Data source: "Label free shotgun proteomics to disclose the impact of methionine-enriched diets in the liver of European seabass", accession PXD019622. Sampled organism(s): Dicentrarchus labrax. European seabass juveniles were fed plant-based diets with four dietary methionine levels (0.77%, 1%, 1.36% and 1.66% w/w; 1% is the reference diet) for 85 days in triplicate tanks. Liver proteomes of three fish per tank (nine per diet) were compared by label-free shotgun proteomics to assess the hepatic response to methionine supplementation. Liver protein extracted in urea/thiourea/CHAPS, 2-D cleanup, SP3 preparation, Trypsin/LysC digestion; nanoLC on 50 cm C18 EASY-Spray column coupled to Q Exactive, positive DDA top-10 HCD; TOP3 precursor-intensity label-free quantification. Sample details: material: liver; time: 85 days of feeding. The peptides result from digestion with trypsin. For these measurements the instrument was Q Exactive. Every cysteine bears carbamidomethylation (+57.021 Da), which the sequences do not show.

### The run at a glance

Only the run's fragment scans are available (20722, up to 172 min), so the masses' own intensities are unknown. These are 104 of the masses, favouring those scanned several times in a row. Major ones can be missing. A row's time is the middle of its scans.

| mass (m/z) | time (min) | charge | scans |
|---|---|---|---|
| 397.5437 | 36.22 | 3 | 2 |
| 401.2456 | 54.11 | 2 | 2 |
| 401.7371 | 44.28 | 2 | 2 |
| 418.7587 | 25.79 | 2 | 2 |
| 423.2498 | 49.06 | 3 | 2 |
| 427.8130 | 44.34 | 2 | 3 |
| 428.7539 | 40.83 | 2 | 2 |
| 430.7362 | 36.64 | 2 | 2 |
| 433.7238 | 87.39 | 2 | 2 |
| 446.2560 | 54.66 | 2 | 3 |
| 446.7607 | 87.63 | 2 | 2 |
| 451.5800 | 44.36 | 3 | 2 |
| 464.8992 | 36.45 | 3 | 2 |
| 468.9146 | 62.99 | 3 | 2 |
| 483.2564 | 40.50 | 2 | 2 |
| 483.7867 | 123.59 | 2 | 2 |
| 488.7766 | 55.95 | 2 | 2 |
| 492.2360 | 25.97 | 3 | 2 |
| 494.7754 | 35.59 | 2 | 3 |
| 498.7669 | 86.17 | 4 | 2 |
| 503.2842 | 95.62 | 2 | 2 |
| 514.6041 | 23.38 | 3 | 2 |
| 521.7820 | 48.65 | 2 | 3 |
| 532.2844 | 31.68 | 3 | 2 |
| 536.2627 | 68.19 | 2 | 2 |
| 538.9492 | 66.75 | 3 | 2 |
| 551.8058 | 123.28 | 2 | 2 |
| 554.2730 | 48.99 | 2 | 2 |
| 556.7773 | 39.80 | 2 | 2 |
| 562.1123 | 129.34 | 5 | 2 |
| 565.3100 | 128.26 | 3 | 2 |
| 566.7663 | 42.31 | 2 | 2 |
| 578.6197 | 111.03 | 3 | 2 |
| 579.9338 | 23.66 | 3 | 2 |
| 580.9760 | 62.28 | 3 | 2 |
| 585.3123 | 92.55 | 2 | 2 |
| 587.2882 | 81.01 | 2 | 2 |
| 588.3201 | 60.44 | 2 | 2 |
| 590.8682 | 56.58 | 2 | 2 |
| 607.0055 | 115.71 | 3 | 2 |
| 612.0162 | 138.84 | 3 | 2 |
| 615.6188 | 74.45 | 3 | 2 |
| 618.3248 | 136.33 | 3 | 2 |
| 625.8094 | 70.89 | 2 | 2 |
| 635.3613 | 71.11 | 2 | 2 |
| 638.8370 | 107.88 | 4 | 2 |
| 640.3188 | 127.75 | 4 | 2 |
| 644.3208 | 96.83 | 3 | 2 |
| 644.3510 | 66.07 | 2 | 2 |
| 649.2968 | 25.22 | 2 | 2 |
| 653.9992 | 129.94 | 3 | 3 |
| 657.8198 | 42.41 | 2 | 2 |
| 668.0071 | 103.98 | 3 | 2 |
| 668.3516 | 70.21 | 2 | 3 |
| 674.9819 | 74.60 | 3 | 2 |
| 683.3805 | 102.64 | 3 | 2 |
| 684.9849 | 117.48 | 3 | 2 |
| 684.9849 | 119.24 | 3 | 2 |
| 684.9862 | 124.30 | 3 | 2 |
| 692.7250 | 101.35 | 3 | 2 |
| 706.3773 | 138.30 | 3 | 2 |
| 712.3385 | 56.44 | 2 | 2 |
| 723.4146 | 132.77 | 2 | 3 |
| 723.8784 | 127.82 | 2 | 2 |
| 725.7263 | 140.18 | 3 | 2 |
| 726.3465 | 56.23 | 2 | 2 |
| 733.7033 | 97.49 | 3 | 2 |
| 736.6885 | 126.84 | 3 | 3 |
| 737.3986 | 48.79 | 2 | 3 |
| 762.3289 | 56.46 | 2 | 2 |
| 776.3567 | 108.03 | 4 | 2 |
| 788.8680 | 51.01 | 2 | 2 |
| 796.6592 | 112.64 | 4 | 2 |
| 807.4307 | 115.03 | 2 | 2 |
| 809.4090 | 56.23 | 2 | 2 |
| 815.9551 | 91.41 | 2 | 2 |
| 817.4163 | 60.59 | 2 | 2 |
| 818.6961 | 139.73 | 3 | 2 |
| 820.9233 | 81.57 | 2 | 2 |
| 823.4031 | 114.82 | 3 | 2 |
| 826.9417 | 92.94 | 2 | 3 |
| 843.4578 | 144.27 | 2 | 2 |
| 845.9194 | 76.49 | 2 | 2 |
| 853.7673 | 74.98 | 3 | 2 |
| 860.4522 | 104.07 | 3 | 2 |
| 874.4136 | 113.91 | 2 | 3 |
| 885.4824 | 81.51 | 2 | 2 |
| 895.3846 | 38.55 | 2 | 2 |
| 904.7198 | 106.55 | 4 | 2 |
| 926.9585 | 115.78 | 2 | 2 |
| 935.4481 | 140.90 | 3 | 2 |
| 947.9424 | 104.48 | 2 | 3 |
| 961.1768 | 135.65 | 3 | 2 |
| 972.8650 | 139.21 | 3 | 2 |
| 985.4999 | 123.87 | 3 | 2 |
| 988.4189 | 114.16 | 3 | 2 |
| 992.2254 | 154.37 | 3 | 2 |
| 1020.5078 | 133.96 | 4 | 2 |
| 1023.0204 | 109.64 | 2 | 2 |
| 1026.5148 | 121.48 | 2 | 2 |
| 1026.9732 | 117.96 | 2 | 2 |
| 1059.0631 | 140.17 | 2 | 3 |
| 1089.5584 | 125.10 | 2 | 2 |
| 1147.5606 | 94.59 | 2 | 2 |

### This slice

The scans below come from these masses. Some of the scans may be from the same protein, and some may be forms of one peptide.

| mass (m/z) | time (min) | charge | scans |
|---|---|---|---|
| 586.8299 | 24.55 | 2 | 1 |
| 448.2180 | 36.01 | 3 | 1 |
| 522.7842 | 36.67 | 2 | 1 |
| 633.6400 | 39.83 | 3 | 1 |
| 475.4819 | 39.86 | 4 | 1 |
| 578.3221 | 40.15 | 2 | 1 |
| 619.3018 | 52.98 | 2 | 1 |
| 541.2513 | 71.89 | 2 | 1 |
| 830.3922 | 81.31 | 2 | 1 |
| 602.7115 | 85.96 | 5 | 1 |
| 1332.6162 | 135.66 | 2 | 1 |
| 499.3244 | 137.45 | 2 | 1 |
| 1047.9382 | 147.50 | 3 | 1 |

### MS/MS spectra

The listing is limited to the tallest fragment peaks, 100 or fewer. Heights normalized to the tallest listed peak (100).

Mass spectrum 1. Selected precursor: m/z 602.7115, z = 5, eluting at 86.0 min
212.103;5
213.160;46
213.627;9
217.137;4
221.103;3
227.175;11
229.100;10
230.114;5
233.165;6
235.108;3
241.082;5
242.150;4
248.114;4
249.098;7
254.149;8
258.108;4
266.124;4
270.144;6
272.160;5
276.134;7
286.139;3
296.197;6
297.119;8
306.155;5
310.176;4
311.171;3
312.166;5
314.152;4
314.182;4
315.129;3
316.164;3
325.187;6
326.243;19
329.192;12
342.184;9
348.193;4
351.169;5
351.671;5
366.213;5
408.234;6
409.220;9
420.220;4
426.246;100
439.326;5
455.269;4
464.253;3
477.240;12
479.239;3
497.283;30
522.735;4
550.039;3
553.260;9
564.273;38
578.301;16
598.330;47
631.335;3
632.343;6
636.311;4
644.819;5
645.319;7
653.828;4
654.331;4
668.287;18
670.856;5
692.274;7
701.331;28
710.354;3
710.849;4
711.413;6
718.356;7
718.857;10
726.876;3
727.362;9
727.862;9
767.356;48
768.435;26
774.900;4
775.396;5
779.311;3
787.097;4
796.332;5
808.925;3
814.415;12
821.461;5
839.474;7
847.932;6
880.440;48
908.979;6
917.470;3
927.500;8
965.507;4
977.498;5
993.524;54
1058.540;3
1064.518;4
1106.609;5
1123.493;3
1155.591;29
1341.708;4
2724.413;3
First choice: no confident match
Seems to contain ions of: QHNSGANSKPVVSFIAGLTAPPGR/4 at m/z 602.07, with b2 266.12, y3 329.19, y4 426.25, y5 497.28, y6 598.33, y7 711.41, y8 768.44, b8 796.33, y9 839.47

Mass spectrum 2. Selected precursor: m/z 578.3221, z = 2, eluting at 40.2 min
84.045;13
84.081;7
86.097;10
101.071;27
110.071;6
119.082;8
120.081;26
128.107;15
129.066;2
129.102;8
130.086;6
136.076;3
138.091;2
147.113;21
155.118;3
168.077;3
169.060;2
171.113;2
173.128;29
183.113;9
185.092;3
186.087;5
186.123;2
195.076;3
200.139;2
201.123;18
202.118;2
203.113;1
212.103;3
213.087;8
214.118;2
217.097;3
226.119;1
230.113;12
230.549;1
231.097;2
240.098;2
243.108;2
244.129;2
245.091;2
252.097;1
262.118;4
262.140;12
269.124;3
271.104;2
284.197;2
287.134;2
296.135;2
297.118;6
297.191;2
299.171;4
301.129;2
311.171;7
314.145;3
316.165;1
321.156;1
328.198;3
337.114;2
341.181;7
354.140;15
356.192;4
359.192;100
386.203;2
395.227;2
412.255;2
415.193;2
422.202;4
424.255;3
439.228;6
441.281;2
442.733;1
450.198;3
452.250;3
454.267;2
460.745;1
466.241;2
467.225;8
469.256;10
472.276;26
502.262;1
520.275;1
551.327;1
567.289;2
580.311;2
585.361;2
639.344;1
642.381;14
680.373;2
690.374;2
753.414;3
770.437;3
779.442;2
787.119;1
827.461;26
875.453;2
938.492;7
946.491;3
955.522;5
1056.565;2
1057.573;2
First choice: VTQGQGLLPDK [0.99]
Identified fragments:
359.19: y3
173.13: a2
101.07: imm(Q)
827.46: y8
472.28: y4
147.11: y1
201.12: b2
642.38: y6
84.05: imm(Q-NH3)
262.14: y2
230.11: internal-TQ
86.10: imm(L/I)
469.26: y9-H2O²⁺
183.11: b2-H2O
129.10: y1-H2O
213.09: internal-PD
311.17: b3-H2O
938.49: y9-NH3
341.18: y3-H2O
84.08: imm(K-NH3)
130.09: y1-NH3
186.09: internal-QG
955.52: y9
356.19: internal-GQGL
299.17: internal-QGL
753.41: y7-NH3
212.10: internal-TQ-H2O
770.44: y7
314.15: internal-QGQ
269.12: internal-TQG-H2O
185.09: internal-PD-CO
287.13: internal-TQG
412.26: internal-QGLL
415.19: internal-TQGQ
386.20: b4
1057.57: y10+i
243.11: internal-GQG
1056.57: y10
454.27: y4-H2O
585.36: y5
284.20: internal-GLL
202.12: internal-TQ-CO
171.11: internal-GL
244.13: y2-H2O
779.44: b8-H2O
520.28: y10-NH3²⁺

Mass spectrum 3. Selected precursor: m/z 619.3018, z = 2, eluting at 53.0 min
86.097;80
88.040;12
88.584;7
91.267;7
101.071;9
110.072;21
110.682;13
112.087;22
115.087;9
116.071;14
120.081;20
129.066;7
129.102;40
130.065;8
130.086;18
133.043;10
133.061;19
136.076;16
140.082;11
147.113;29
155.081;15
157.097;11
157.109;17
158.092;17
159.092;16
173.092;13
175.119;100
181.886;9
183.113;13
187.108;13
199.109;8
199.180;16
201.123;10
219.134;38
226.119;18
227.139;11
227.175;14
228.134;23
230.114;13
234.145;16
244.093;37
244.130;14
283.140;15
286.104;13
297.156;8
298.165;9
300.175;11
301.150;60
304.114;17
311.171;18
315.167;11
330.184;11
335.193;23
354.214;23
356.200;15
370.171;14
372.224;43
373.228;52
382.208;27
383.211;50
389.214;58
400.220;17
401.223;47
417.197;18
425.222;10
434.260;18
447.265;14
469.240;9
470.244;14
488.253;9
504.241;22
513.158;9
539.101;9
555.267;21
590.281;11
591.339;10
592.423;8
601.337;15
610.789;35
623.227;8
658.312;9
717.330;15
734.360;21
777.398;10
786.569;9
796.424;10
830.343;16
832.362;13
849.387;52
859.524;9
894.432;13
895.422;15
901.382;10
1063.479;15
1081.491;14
First choice: RWIYDDVDR [0.98]
Identified fragments:
175.12: y1
86.10: imm(L/I)
389.21: y3
849.39: b6
610.79: precursor-NH3²⁺
504.24: y4
112.09: imm(R-NH3)
734.36: b5
158.09: y1-NH3
157.11: y1-H2O
136.08: imm(Y)
159.09: imm(W)
1063.48: b8
895.42: y7
717.33: b5-NH3
1081.49: y8
832.36: b6-NH3
88.04: imm(D)

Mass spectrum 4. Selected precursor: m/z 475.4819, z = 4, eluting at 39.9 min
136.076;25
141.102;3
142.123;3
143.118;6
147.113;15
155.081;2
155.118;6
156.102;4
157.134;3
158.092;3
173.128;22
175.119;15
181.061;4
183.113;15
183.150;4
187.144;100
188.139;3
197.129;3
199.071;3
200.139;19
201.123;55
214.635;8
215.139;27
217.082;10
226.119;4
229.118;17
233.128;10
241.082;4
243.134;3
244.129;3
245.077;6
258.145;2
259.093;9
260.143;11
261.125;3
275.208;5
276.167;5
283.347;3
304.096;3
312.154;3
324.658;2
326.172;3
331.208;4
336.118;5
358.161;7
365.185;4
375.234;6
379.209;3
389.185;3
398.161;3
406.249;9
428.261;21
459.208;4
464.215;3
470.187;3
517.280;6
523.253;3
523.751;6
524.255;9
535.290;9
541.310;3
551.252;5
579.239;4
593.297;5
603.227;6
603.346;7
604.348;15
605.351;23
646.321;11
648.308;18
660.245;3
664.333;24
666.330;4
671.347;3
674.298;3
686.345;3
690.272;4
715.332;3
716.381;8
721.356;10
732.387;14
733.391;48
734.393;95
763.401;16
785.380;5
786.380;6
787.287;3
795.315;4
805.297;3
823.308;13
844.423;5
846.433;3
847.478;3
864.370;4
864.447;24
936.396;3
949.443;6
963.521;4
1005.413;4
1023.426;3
First choice: IDEDKDGYVTVEEMKK [0.99]
Identified fragments:
201.12: a2
136.08: imm(Y)
664.33: y5
864.45: y7
229.12: b2
763.40: y6
147.11: y1
646.32: y5-H2O
535.29: y4
406.25: y3
358.16: b3
517.28: y4-H2O
275.21: y2
336.12: internal-DGY
459.21: internal-TVEE
963.52: y8
936.40: b8
674.30: b12-NH3²⁺
389.19: internal-EMK
464.22: internal-KDGY
846.43: y7-H2O

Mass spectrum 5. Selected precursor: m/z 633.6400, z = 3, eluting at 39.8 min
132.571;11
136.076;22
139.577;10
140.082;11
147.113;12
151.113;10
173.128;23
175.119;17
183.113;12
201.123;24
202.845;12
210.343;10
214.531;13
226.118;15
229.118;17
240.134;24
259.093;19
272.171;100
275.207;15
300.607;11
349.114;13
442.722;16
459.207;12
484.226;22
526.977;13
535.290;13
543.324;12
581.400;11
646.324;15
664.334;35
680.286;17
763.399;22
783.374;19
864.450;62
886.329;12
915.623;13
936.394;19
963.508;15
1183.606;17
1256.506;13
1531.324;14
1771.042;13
Same neutral mass as scan 4, in a different charge state and at about the same time. The peaks in common include that scan's b2, b8, y1, y2, y4, y5, y6 and y7.
First choice: IDEDKDGYVTVEEMKK [0.99]
Identified fragments:
864.45: y7
664.33: y5
201.12: a2
136.08: imm(Y)
763.40: y6
936.39: b8
1183.61: y10
229.12: b2
646.32: y5-H2O
275.21: y2
535.29: y4
459.21: internal-TVEE
147.11: y1

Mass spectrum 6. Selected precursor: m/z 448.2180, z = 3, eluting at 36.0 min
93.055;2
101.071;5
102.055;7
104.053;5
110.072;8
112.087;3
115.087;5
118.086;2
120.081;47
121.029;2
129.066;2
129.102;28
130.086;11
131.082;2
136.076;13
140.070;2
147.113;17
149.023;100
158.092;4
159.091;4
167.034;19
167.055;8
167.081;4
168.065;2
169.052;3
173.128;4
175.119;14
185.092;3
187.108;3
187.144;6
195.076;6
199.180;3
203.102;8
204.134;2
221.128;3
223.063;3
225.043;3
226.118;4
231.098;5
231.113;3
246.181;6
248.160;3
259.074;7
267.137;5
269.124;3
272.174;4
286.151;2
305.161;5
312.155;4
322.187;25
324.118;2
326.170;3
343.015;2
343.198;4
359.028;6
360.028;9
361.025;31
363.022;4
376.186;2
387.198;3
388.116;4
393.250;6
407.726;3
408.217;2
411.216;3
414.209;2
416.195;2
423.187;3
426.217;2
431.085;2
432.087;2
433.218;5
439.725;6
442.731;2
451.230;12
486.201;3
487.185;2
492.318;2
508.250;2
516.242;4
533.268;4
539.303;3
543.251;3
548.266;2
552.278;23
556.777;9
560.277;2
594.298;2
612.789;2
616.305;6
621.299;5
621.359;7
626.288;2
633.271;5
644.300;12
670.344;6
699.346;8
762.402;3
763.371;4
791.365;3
First choice: TEREQFTEFR [0.99]
Identified fragments:
120.08: imm(F)
322.19: y2
552.28: y4
175.12: y1
451.23: y3
644.30: b5
556.78: y8²⁺
203.10: a2
699.35: y5
102.06: imm(E)
616.31: a5
305.16: y2-NH3
101.07: imm(Q)
621.30: y9²⁺
231.10: b2
433.22: y3-H2O
763.37: a6
158.09: y1-NH3
516.24: b4
226.12: y3²⁺
791.37: b6
387.20: b3
543.25: internal-EREQ
112.09: imm(R-NH3)
626.29: b5-H2O
612.79: y9-NH3²⁺
414.21: y6²⁺
548.27: y8-NH3²⁺

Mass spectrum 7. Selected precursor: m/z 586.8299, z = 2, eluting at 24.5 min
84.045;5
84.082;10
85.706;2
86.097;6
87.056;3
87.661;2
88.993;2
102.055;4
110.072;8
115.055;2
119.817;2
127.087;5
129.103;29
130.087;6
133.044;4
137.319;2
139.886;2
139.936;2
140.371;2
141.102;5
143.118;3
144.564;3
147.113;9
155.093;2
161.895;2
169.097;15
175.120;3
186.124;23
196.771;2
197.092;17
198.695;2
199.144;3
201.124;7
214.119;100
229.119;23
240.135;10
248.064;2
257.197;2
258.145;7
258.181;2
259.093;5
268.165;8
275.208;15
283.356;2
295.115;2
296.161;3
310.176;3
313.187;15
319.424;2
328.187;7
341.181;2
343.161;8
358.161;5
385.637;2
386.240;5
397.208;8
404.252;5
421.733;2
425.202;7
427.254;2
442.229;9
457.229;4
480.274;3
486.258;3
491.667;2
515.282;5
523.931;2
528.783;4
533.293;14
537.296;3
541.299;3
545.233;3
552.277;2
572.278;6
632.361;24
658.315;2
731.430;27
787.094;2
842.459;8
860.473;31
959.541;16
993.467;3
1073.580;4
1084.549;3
First choice: VNVEVVEEKK [0.99]
Identified fragments:
214.12: b2
860.47: y7
129.10: y1-H2O
731.43: y6
632.36: y5
229.12: internal-VE
186.12: a2
197.09: b2-NH3
959.54: y8
275.21: y2
313.19: b3
533.29: y4
240.14: internal-EK-H2O
84.08: imm(K-NH3)
147.11: y1
442.23: b4
343.16: internal-NVE
842.46: y7-H2O
258.15: internal-EK
425.20: b4-NH3
328.19: internal-VEV
201.12: internal-VE-CO
130.09: y1-NH3
386.24: y3-H2O
358.16: internal-VEE
84.05: imm(E-H2O)
515.28: y4-H2O
404.25: y3
259.09: internal-EE
1073.58: y9
102.06: imm(E)
528.78: y9-NH3²⁺
457.23: internal-EVVE
541.30: b5
87.06: imm(N)
486.26: internal-VEEK
537.30: y9²⁺
310.18: internal-VEV-H2O
480.27: y8²⁺
296.16: b3-NH3
199.14: internal-VV
421.73: y7-H2O²⁺
427.25: internal-VEVV
257.20: y2-H2O
258.18: y2-NH3

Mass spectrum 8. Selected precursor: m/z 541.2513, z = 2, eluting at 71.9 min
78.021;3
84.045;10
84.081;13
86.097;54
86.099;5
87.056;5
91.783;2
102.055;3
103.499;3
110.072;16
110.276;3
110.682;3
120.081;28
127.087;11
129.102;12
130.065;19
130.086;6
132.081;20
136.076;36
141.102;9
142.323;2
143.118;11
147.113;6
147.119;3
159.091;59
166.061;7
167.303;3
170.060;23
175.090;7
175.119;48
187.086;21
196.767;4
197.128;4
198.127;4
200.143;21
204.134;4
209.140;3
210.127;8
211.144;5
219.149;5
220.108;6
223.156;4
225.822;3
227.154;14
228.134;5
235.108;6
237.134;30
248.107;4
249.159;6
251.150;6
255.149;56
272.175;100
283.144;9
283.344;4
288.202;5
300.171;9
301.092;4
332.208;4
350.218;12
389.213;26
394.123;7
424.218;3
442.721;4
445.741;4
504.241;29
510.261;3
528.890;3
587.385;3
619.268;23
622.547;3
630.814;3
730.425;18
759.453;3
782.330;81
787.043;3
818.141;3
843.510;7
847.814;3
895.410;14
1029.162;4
Compared with scan 3, this peptide measures about 156.10 Da lighter. Recurring here: that scan's y1, y3, y4 and y7.
First choice: WIYDDVDR [0.99]
Identified fragments:
272.18: a2
782.33: y6
159.09: imm(W)
86.10: imm(L/I)
175.12: y1
136.08: imm(Y)
504.24: y4
389.21: y3
619.27: y5
895.41: y7
300.17: b2
394.12: internal-YDD

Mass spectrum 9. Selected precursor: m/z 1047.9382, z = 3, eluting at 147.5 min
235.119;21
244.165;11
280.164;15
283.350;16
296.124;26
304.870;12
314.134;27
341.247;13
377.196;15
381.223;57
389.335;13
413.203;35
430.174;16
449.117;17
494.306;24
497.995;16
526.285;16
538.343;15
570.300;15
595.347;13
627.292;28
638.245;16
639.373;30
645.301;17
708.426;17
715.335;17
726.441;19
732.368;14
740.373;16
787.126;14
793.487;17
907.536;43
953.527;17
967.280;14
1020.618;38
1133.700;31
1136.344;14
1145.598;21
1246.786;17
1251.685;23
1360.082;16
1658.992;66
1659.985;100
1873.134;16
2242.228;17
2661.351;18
First choice: LTPSITILGCNVTIPSEVIILNSIVLPHK [0.90]
Identified fragments:
1659.99: y15+i
1658.99: y15
381.22: y3
907.54: y8
1020.62: y9
413.20: internal-PSEV
1133.70: y10
639.37: internal-PSEVII
314.13: internal-PSE
296.12: internal-PSE-H2O
494.31: y4
1251.69: b12-H2O
726.44: b7
793.49: y7
1246.79: y11
708.43: b7-H2O
526.29: internal-PSEVI
1873.13: y17
595.35: b6-H2O

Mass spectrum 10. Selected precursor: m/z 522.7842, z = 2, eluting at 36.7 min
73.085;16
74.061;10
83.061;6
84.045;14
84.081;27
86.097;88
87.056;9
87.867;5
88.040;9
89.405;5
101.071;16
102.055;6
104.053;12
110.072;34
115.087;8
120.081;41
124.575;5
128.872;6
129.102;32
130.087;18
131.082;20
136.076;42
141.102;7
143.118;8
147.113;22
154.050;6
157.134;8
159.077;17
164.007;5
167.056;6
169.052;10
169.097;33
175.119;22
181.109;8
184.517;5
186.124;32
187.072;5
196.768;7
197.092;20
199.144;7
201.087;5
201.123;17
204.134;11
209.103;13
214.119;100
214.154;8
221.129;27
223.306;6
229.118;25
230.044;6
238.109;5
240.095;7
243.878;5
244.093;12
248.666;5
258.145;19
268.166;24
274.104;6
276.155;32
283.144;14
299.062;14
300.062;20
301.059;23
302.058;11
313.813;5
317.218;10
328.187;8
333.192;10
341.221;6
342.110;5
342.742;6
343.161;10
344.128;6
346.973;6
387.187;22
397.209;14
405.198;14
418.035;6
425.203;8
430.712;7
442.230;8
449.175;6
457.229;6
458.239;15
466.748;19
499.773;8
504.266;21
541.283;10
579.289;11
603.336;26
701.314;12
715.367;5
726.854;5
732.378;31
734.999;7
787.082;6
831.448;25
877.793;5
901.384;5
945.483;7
Relative to scan 7, the neutral mass is about 128.09 Da lighter. Shared peaks include that scan's b2, b4 and y1. Shifted by that mass: that scan's y3 to 276.16 (y2 here), y4 to 405.20 (y3 here), y5 to 504.27 (y4 here), y6 to 603.34 (y5 here), y7 to 732.38 (y6 here).
First choice: VNVEVVEEK [0.99]
Identified fragments:
214.12: b2
129.10: y1-H2O
276.16: y2
186.12: a2
732.38: y6
84.08: imm(K-NH3)
603.34: y5
831.45: y7
147.11: y1
387.19: y3-H2O
504.27: y4
197.09: b2-NH3
258.15: y2-H2O
130.09: y1-NH3
405.20: y3
84.05: imm(E-H2O)
343.16: internal-NVE
87.06: imm(N)
328.19: internal-VEV
442.23: b4
425.20: b4-NH3
945.48: y8
457.23: internal-EVVE
102.06: imm(E)

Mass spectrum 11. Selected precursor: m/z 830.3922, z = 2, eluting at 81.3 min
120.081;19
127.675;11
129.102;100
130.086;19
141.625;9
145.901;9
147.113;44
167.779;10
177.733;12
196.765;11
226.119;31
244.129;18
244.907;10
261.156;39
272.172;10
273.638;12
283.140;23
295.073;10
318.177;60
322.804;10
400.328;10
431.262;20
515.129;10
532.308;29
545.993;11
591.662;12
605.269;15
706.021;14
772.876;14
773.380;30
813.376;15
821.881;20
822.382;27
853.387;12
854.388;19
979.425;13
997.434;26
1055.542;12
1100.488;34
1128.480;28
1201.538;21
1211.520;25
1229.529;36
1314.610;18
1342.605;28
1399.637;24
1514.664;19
First choice: DREGFFTSGMTLGNK [0.99]
Identified fragments:
129.10: y1-H2O
318.18: y3
147.11: y1
261.16: y2
1229.53: b11
1100.49: a10
532.31: y5
1342.61: b12
1128.48: b10
822.38: precursor-NH3²⁺+i
997.43: b9
1211.52: b11-H2O
1399.64: b13
1201.54: a11
431.26: y4
821.88: precursor-NH3²⁺
130.09: y1-NH3
120.08: imm(F)
244.13: y2-NH3
1314.61: a12
605.27: b5
772.88: y14²⁺
979.43: b9-H2O
853.39: b7

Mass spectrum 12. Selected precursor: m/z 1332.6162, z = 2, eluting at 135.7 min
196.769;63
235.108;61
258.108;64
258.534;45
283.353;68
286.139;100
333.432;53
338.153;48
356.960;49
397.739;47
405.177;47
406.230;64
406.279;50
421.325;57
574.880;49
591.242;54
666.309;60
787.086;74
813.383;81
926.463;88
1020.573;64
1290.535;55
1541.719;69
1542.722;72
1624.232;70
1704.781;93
First choice: no peptide assigned

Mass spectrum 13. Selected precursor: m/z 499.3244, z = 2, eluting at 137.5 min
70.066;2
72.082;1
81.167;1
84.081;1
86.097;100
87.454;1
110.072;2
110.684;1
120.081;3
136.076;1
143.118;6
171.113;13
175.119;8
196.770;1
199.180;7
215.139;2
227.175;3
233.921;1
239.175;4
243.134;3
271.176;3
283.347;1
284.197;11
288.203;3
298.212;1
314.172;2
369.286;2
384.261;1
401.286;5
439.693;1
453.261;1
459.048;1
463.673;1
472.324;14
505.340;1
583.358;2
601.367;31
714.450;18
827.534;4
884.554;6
First choice: LGLLEALLR [0.99]
Identified fragments:
86.10: imm(L/I)
601.37: y5
714.45: y6
472.32: y4
171.11: b2
284.20: b3
175.12: y1
199.18: internal-LL-CO
884.55: y8
143.12: a2
401.29: y3
827.53: y7
288.20: y2
271.18: y2-NH3
227.18: internal-LL
243.13: internal-LE
314.17: internal-LEA
215.14: internal-LE-CO
583.36: y5-H2O
384.26: y3-NH3
298.21: internal-ALL

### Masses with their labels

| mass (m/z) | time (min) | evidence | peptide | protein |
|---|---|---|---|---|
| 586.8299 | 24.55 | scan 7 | VNVEVVEEKK | ggcx |
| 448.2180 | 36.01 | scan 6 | TEREQFTEFR | calub |
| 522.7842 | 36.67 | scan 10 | VNVEVVEEK | ggcx |
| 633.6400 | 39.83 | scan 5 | IDEDKDGYVTVEEMKK | calub |
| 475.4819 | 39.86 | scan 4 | IDEDKDGYVTVEEMKK | calub |
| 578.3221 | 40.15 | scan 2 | VTQGQGLLPDK | S-(hydroxymethyl)glutathione dehydrogenase (A0A8C4IBH8) |
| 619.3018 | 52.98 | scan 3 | RWIYDDVDR | calub |
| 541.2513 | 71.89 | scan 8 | WIYDDVDR | calub |
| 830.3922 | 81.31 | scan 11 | DREGFFTSGMTLGNK | Profilin (A0A8C4E2W3) |
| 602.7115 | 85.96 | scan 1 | unlabelled | - |
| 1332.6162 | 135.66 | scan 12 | unlabelled | - |
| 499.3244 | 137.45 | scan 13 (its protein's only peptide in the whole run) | LGLLEALLR | thoc2 (rests on one peptide) |
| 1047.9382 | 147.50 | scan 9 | LTPSITILGCNVTIPSEVIILNSIVLPHK | gmppaa |

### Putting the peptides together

- Scans 3, 4, 5, 6 and 8: 4 peptides of Calumenin b (calub, A0A8C4IGT2). These scans cover residues 80-95, 103-111 and 232-241 of its 315 residues.
- Scans 7 and 10: 2 peptides of Vitamin K-dependent gamma-carboxylase (ggcx, A0A8C4GZB5). These scans cover residues 576-585 of its 763 residues.